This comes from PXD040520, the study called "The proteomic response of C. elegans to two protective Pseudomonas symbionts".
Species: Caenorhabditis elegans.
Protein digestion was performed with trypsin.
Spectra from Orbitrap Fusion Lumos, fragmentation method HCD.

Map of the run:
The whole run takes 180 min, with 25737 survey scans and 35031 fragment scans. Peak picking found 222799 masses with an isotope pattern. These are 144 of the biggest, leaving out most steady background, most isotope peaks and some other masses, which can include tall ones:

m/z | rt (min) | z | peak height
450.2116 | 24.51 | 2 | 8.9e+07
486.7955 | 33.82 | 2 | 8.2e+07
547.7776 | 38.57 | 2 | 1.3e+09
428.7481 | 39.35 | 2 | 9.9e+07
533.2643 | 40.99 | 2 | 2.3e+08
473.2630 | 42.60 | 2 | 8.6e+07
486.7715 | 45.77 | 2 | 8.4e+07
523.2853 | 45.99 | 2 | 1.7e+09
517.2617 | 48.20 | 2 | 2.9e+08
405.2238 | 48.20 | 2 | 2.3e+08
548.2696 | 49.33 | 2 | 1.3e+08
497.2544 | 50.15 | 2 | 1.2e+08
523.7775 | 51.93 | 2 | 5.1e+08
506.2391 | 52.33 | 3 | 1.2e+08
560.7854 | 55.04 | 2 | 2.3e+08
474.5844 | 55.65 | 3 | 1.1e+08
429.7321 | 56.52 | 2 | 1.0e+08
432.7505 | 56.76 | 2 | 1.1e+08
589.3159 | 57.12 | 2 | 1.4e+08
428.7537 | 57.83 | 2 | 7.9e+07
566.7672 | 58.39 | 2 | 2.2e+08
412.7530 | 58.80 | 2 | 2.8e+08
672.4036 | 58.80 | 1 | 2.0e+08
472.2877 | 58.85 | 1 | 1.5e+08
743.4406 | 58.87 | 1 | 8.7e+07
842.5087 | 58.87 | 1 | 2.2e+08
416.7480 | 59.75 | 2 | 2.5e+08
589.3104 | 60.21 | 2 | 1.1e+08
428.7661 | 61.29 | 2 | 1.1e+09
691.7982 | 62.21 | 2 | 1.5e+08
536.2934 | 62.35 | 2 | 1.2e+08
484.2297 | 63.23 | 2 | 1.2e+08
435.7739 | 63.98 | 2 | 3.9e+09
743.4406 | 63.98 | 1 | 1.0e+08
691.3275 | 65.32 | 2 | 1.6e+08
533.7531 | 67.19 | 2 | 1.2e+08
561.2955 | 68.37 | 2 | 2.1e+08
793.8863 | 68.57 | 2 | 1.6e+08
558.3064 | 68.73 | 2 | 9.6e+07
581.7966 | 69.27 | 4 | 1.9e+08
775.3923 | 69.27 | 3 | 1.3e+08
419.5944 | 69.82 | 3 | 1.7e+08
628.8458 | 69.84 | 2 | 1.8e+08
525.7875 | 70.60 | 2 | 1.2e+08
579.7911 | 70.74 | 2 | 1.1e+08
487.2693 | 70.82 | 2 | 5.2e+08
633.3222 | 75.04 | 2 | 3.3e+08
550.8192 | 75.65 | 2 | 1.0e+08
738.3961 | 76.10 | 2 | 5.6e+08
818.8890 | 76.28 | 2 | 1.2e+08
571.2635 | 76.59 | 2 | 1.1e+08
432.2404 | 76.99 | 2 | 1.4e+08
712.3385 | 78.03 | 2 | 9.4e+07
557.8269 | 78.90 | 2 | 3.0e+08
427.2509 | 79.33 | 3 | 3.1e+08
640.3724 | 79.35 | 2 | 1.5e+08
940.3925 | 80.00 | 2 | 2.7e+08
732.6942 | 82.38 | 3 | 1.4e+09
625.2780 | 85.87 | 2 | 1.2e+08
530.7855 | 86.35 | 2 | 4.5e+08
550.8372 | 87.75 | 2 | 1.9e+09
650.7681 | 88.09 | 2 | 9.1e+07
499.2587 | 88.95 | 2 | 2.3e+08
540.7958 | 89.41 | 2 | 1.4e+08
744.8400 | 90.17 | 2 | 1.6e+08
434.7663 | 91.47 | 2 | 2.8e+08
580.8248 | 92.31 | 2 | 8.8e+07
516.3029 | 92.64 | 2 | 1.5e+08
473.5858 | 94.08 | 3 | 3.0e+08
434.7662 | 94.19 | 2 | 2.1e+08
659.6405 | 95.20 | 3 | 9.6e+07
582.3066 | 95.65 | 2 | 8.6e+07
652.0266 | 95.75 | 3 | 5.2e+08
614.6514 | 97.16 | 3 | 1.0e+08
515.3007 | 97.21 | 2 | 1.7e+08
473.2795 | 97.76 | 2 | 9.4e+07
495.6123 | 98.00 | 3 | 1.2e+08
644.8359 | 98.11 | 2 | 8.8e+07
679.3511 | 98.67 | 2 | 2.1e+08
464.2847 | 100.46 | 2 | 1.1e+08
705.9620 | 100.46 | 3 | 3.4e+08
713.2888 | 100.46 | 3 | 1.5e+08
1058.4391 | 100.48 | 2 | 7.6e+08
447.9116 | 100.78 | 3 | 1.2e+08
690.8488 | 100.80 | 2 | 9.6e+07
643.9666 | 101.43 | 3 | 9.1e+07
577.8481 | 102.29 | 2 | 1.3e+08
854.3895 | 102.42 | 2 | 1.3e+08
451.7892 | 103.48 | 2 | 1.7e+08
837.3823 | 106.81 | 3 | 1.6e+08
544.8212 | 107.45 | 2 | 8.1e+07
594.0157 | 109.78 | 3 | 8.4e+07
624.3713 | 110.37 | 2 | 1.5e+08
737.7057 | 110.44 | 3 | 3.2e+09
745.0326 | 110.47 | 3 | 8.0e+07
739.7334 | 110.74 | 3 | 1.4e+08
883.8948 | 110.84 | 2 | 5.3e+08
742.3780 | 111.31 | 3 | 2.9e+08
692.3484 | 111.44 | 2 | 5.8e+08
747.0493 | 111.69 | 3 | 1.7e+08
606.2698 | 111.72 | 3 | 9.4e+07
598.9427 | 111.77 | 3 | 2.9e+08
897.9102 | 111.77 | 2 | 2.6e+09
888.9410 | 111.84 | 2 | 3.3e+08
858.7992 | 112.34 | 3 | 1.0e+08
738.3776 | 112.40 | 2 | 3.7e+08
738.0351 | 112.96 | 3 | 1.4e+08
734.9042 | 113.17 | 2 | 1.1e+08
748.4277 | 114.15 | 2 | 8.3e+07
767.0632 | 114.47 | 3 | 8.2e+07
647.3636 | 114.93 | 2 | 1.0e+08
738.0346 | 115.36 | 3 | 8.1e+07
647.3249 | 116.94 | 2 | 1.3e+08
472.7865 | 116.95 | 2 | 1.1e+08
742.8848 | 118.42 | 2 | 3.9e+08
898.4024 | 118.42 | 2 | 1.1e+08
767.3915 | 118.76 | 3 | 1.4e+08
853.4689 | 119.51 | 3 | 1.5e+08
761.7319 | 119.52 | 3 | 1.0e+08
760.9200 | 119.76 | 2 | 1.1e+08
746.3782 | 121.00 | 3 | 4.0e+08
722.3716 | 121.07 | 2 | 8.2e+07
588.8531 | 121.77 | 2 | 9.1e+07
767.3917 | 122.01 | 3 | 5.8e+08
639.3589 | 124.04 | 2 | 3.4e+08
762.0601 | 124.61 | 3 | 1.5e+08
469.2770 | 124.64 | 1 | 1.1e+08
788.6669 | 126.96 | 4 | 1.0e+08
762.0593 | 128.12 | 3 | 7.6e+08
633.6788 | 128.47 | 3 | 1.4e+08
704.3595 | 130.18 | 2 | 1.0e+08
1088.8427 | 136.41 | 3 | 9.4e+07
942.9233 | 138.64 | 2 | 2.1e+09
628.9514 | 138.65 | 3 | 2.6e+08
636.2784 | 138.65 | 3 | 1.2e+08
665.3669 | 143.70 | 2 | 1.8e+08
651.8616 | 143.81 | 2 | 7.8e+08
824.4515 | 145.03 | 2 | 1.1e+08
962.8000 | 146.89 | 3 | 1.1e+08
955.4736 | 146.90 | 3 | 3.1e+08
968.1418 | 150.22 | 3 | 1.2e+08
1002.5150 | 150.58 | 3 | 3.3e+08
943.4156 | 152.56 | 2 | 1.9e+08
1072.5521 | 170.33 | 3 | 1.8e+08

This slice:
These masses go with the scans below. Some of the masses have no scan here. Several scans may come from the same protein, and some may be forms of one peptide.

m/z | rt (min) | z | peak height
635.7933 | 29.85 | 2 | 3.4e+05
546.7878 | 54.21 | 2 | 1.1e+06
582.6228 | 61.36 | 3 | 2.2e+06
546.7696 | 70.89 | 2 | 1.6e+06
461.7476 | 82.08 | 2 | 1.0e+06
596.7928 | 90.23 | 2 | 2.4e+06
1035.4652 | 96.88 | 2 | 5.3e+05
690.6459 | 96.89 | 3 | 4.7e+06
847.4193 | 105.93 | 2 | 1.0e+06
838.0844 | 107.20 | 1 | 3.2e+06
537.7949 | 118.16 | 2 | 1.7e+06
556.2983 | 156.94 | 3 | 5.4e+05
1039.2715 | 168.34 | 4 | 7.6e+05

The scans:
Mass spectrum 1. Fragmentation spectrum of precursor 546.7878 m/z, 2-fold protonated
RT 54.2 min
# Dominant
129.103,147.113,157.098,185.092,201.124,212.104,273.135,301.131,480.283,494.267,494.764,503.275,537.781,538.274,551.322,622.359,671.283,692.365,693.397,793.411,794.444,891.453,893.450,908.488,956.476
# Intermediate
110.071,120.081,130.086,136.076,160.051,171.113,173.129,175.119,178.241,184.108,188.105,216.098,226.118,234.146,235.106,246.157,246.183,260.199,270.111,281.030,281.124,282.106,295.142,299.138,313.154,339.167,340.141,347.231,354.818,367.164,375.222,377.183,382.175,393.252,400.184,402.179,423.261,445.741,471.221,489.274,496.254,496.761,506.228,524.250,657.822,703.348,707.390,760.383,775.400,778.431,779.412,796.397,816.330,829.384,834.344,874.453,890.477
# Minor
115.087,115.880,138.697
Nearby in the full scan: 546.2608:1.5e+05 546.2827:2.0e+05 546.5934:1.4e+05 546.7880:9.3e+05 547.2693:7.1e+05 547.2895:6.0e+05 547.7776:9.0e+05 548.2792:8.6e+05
Likeliest peptide: SPNTAAASFVK
Confidence: 99%
From: Choline/carnitine acyltransferase domain-containing protein (B0395.3, Q17499)
Annotated peaks: 120.081 immonium F | 129.103 y1-H2O | 130.086 y1-NH3 | 147.113 y1 | 157.098 a2 | 184.108 internal PN-CO | 185.092 b2 | 188.105 internal NT-CO | 212.104 internal PN | 216.098 internal NT | 246.183 y2 | 281.124 b3-H2O | 282.106 b3-NH3 | 295.142 internal PNT-H2O | 299.138 b3 | 313.154 internal PNT | 377.183 internal AASF | 382.175 b4-H2O | 393.252 y3 | 400.184 b4 | 445.741 y9-H2O++ | 471.221 b5 | 480.283 y4 | 494.267 y10-H2O++ | 494.764 y10-NH3++ | 503.275 y10++ | 524.250 b6-H2O | 537.781 parent-H2O++ | 538.274 parent-NH3++ | 551.322 y5 | 622.359 y6 | 693.397 y7 | 794.444 y8 | 829.384 b9-H2O | 890.477 y9-H2O | 891.453 y9-NH3 | 908.488 y9

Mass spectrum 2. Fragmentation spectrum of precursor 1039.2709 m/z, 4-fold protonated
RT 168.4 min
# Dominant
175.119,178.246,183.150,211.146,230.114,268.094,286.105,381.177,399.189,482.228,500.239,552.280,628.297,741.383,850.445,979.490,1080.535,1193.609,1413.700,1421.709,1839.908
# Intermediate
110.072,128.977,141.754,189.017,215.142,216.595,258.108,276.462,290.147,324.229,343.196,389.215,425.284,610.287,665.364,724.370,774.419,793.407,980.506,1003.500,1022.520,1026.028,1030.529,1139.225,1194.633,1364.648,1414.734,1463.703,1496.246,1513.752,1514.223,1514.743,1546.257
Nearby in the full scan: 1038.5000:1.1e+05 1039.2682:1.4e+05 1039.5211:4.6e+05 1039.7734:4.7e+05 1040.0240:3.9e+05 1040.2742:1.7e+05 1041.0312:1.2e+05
Likeliest peptide: (+26)-DGSITQIPILTM(ox)PNDDITHPIPDLTGYITEGQIYVDR
Confidence: 80%
Other possibilities: (+26)-DGSITQIP(ox)ILTMPNDDITHPIPDLTGYITEGQIYVDR 5%
From: V-type proton ATPase subunit B 1 (vha-12, Q19626)
Annotated peaks, assuming the first: 110.072 immonium H | 175.119 y1 | 183.150 internal IP-CO | 211.146 internal IP | 215.142 internal IT | 230.114 internal TQ | 258.108 a3 | 268.094 b3-H2O | 286.105 b3 | 290.147 y2 | 324.229 internal IPI | 343.196 internal ITQ | 381.177 b4-H2O | 389.215 y3 | 399.189 b4 | 482.228 b5-H2O | 500.239 b5 | 552.280 y4 | 610.287 b6-H2O | 628.297 b6 | 665.364 y5 | 741.383 b7 | 850.445 y7 | 979.490 y8 | 1080.535 y9 | 1193.609 y10 | 1364.648 y24-NH3++ | 1413.700 y12 | 1421.709 y25++ | 1514.743 y13 | 1839.908 y16

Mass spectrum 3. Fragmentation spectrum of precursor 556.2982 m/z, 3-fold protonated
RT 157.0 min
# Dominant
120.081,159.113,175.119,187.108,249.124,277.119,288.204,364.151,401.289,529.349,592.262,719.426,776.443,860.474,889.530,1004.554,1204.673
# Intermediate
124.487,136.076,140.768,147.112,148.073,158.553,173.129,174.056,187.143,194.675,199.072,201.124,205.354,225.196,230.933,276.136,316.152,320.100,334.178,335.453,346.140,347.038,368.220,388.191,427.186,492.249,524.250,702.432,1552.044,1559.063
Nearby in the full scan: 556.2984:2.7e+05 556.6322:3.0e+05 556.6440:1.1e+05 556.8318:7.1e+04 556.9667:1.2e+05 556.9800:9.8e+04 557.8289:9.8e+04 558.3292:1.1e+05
Likeliest peptide: SVFESLDIGW(kyn)QLLR
Confidence: 90%
From: V-type proton ATPase subunit B 1 (vha-12, Q19626)
Annotated peaks: 120.081 immonium F | 159.113 a2 | 173.129 internal SL-CO | 175.119 y1 | 187.108 b2 | 201.124 internal SL | 249.124 internal FE-CO | 277.119 internal FE | 288.204 y2 | 316.152 internal SLD | 334.178 b3 | 346.140 internal FES-H2O | 364.151 internal FES | 401.289 y3 | 529.349 y4 | 719.426 y5 | 776.443 y6 | 889.530 y7 | 1004.554 y8 | 1204.673 y10

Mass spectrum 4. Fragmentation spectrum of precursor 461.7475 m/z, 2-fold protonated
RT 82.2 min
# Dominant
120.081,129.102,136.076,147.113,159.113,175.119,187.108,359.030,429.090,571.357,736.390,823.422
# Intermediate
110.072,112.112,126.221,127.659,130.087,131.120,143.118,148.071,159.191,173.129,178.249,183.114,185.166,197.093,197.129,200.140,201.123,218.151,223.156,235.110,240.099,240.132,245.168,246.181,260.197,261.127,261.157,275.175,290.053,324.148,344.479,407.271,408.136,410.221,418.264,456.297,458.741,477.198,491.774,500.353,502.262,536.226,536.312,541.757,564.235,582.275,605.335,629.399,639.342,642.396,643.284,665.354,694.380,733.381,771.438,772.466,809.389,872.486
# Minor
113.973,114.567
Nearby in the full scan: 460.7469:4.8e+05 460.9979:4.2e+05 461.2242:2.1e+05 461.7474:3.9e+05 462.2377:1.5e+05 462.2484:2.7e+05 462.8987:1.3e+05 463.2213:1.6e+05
Likeliest peptide: VSAEEFLK
Confidence: 99%
From: Probable actin-related protein 2/3 complex subunit 4 (arx-6, P58798)
Annotated peaks: 120.081 immonium F | 129.102 y1-H2O | 130.087 y1-NH3 | 147.113 y1 | 159.113 a2 | 187.108 b2 | 240.132 b3-H2O | 260.197 y2 | 407.271 y3 | 477.198 internal AEEF | 536.312 y4 | 665.354 y5 | 736.390 y6 | 823.422 y7

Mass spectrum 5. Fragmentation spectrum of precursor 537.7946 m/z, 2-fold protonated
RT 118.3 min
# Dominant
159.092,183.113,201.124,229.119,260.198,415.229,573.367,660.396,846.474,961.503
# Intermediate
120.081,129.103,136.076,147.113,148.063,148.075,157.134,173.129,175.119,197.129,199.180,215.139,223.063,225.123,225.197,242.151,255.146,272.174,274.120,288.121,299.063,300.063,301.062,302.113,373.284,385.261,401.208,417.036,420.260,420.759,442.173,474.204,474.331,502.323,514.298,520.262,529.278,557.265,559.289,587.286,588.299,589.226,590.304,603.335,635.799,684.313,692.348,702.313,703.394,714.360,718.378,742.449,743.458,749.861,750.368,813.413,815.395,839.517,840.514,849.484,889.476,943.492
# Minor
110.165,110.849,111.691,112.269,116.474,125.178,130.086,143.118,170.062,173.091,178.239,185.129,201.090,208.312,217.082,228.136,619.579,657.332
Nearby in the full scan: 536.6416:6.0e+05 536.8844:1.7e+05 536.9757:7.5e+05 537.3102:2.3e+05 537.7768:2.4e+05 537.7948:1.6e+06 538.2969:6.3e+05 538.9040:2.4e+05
Likeliest peptide: IDWSAEILK
Confidence: 99%
From: S-methyl-5'-thioadenosine phosphorylase (B0228.7, Q09438)
Annotated peaks: 129.103 y1-H2O | 130.086 y1-NH3 | 147.113 y1 | 159.092 immonium W | 173.091 internal AE-CO | 201.090 internal AE | 201.124 a2 | 229.119 b2 | 260.198 y2 | 274.120 internal WS | 288.121 internal SAE | 302.113 internal DW | 373.284 y3 | 401.208 internal SAEI | 415.229 y7-NH3++ | 502.323 y4 | 573.367 y5 | 660.396 y6 | 702.313 b6 | 815.395 b7 | 846.474 y7 | 943.492 y8-H2O | 961.503 y8

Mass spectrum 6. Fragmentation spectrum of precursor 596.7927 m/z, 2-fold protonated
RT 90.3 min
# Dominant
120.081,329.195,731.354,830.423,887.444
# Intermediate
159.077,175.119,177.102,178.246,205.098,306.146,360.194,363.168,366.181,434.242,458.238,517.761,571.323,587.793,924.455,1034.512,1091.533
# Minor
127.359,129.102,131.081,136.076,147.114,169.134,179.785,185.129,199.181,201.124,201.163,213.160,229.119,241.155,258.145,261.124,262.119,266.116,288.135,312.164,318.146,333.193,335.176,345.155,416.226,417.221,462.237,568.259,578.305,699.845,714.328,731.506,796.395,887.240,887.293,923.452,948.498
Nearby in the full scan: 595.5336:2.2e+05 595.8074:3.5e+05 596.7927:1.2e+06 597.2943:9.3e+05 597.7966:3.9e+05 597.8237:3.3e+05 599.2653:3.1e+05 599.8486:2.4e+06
Likeliest peptide: TGFGVC(cam)IEGPR
Confidence: 99%
From: S-methyl-5'-thioadenosine phosphorylase (B0228.7, Q09438)
Annotated peaks: 120.081 immonium F | 131.081 a2 | 159.077 b2 | 175.119 y1 | 177.102 internal GF-CO | 205.098 internal GF | 262.119 internal GFG | 288.135 b3-H2O | 306.146 b3 | 312.164 y3-NH3 | 329.195 y3 | 335.176 a4 | 345.155 b4-H2O | 363.168 b4 | 366.181 y6++ | 434.242 a5 | 458.238 y4 | 462.237 b5 | 517.761 y9++ | 571.323 y5 | 587.793 parent-H2O++ | 714.328 y6-NH3 | 731.354 y6 | 830.423 y7 | 887.444 y8 | 1034.512 y9 | 1091.533 y10

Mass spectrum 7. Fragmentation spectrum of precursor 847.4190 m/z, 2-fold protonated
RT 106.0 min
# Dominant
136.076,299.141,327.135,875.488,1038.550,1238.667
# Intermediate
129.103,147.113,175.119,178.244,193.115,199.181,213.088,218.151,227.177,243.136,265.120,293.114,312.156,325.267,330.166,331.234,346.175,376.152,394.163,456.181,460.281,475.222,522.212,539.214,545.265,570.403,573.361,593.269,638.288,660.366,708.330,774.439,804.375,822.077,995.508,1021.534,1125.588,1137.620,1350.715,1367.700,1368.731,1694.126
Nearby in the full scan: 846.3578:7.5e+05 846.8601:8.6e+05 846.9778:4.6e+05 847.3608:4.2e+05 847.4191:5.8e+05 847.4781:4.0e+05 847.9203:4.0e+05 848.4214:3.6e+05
Likeliest peptide: YYETVYTNSLEIAK
Confidence: 99%
From: DUF38 domain-containing protein (fbxa-72, A0A0K3ARZ7)
Annotated peaks: 129.103 y1-H2O | 136.076 immonium Y | 147.113 y1 | 218.151 y2 | 243.136 internal LE | 265.120 internal YT | 293.114 internal YE | 299.141 a2 | 312.156 internal ETV-H2O | 327.135 b2 | 330.166 internal ETV | 331.234 y3 | 376.152 internal YET-H2O | 394.163 internal YET | 456.181 b3 | 460.281 y4 | 539.214 b4-H2O | 573.361 y5 | 638.288 b5-H2O | 774.439 y7 | 875.488 y8 | 1021.534 y9-NH3 | 1038.550 y9 | 1137.620 y10 | 1238.667 y11 | 1367.700 y12

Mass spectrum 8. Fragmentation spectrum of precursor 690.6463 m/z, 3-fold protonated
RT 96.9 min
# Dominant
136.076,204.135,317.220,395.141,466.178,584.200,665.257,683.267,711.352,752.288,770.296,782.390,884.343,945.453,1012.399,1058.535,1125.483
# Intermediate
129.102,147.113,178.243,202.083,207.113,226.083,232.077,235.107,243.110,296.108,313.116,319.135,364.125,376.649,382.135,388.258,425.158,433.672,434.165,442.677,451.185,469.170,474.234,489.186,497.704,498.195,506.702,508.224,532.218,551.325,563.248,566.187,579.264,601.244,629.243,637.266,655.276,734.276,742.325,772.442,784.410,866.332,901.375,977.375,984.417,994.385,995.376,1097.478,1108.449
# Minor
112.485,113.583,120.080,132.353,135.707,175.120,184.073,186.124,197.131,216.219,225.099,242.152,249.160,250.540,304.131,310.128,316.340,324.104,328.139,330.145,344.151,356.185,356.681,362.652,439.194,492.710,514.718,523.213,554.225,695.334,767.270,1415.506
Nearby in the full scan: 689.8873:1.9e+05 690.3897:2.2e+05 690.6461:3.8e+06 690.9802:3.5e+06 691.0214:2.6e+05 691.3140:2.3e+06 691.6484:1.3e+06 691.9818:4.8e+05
Likeliest peptide: EDHSDVSNQLYAC(cam)YAIGK
Confidence: 99%
From: V-type proton ATPase subunit B 1 (vha-12, Q19626)
Annotated peaks: 129.102 y1-H2O | 136.076 immonium Y | 147.113 y1 | 184.073 internal SN-H2O | 186.124 y2-H2O | 202.083 internal SN | 204.135 y2 | 207.113 internal YA-CO | 225.099 internal HS | 226.083 b4-H2O++ | 232.077 internal AC(cam) | 235.107 internal YA | 242.152 internal QL | 243.110 internal NQ | 296.108 internal C(cam)Y-CO | 317.220 y3 | 324.104 internal C(cam)Y | 330.145 internal SNQ | 356.185 y6++ | 364.125 b3-H2O | 376.649 b7-H2O++ | 382.135 b3 | 388.258 y4 | 395.141 internal YAC(cam) | 433.672 b8-H2O++ | 434.165 b8-NH3++ | 439.194 internal HSDV | 442.677 b8++ | 466.178 internal AC(cam)YA | 469.170 b4 | 497.704 b9-H2O++ | 498.195 b9-NH3++ | 506.702 b9++ | 508.224 internal LYAC(cam) | 551.325 y5 | 563.248 b10++ | 566.187 b5-H2O | 584.200 b5 | 655.276 a6 | 665.257 b6-H2O | 683.267 b6 | 711.352 y6 | 752.288 b7-H2O | 770.296 b7 | 782.390 y7 | 866.332 b8-H2O | 884.343 b8 | 945.453 y8 | 994.385 b9-H2O | 995.376 b9-NH3 | 1012.399 b9 | 1058.535 y9 | 1108.449 b10-NH3 | 1125.483 b10

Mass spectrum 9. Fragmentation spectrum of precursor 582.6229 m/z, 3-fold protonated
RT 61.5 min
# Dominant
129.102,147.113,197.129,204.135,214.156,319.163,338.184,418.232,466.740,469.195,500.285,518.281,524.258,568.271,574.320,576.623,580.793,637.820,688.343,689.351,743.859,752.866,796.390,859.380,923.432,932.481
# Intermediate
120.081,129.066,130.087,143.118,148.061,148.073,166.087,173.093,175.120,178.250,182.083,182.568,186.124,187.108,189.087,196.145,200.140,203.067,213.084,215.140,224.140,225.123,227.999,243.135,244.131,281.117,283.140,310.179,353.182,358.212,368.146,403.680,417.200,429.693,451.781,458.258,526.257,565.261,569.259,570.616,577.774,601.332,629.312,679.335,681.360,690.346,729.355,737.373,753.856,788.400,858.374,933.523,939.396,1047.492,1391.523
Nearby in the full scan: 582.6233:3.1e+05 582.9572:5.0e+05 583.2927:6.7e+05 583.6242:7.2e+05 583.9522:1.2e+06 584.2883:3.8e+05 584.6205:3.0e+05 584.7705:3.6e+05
Likeliest peptide: QIETNLDDKN(deam)GVVDGK
Confidence: 99%
From: Up-regulated in Daf-2 domain-containing protein (pud-2.1, G5EBF3)
Annotated peaks: 129.102 y1-H2O | 130.087 y1-NH3 | 147.113 y1 | 186.124 y2-H2O | 187.108 y2-NH3 | 204.135 y2 | 214.156 a2 | 215.140 internal IE-CO | 224.140 b2-H2O | 225.123 b2-NH3 | 243.135 internal IE | 244.131 internal DK | 319.163 y3 | 353.182 b3-H2O | 418.232 y4 | 466.740 y9++ | 524.258 y10++ | 568.271 b5-H2O | 569.259 b5-NH3 | 574.320 y6 | 576.623 parent-H2O+++ | 577.774 b10-H2O++ | 580.793 y11++ | 629.312 y12-NH3++ | 637.820 y12++ | 679.335 y13-H2O++ | 681.360 b6-H2O | 688.343 y13++ | 689.351 y7 | 743.859 y14-H2O++ | 752.866 y14++ | 796.390 b7-H2O | 932.481 y9 | 1047.492 y10

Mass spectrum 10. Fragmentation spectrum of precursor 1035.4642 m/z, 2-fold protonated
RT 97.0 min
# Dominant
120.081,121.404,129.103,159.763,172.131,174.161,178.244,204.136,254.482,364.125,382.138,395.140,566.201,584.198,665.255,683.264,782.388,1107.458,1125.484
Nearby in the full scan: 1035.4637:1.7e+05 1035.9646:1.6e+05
The same neutral mass as scan 8, at another charge and at about the same time. Recurring here: that scan's b3, b5, b6, b10, y2 and y7.
Likeliest peptide: EDHSDVSNQLYAC(cam)YAIGK
Confidence: 90%
From: V-type proton ATPase subunit B 1 (vha-12, Q19626)
Annotated peaks: 129.103 y1-H2O | 204.136 y2 | 364.125 b3-H2O | 382.138 b3 | 395.140 internal YAC(cam) | 584.198 b5 | 665.255 b6-H2O | 683.264 b6 | 782.388 y7 | 1125.484 b10

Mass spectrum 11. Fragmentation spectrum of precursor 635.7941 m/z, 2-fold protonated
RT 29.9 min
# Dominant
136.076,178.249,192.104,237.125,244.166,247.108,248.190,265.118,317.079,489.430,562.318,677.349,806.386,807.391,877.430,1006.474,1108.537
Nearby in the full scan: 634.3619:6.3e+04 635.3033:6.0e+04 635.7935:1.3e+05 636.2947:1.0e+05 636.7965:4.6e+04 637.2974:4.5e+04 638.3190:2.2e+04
Likeliest peptide: YTEAEN(deam)GGTTVK
Confidence: 90%
From: DUF38 domain-containing protein (fbxa-72, A0A0K3ARZ7)
Annotated peaks: 136.076 immonium Y | 237.125 a2 | 247.108 b2-H2O | 265.118 b2 | 562.318 y6 | 677.349 y7 | 806.386 y8 | 877.430 y9 | 1006.474 y10

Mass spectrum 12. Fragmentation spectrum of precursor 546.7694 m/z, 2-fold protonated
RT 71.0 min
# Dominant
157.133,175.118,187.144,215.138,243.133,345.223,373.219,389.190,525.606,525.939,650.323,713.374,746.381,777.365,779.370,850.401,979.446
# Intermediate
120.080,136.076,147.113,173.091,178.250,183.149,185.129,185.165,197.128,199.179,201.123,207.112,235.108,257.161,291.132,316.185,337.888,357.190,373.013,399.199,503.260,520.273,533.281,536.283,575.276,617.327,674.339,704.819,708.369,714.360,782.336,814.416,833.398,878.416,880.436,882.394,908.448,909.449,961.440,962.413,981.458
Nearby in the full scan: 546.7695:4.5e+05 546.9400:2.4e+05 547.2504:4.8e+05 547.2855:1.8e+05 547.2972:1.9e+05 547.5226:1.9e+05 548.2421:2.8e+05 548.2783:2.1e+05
Likeliest peptide: IEAENFVDR
Confidence: 98%
From: DUF38 domain-containing protein (fbxa-72, A0A0K3ARZ7)
Annotated peaks: 120.080 immonium F | 175.118 y1 | 215.138 a2 | 243.133 b2 | 536.283 y4 | 650.323 y5 | 779.370 y6 | 850.401 y7 | 961.440 y8-H2O | 962.413 y8-NH3 | 979.446 y8

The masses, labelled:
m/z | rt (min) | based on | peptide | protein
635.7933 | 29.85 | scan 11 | YTEAEN(deam)GGTTVK | fbxa-72
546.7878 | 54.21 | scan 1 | SPNTAAASFVK | Choline/carnitine acyltransferase domain-containing protein (Q17499)
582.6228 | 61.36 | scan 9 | QIETNLDDKN(deam)GVVDGK | pud-2.1
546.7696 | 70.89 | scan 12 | IEAENFVDR | fbxa-72
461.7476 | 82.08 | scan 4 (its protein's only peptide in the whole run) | VSAEEFLK | arx-6 (rests on one peptide)
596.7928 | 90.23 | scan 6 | TGFGVC(cam)IEGPR | B0228.7
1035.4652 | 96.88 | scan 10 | EDHSDVSNQLYAC(cam)YAIGK | vha-12
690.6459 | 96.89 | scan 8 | EDHSDVSNQLYAC(cam)YAIGK | vha-12
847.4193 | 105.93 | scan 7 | YYETVYTNSLEIAK | fbxa-72
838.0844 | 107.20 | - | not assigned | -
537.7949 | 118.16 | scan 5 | IDWSAEILK | B0228.7
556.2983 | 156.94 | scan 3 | SVFESLDIGW(kyn)QLLR | vha-12
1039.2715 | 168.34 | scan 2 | (+26)-DGSITQIPILTM(ox)PNDDITHPIPDLTGYITEGQIYVDR (site uncertain) | vha-12

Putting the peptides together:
- Scans 2, 3, 8 and 10: 3 peptides of V-type proton ATPase subunit B 1 (vha-12, Q19626). These scans cover residues 325-361, 393-410 and 452-465 of its 491 residues.
- Scans 5 and 6: 2 peptides of S-methyl-5'-thioadenosine phosphorylase (B0228.7, Q09438). These scans cover residues 158-168 and 252-260 of its 288 residues.
- Scans 7, 11 and 12: 3 peptides of DUF38 domain-containing protein (fbxa-72, A0A0K3ARZ7). These scans cover residues 129-140, 147-155 and 309-322 of its 363 residues.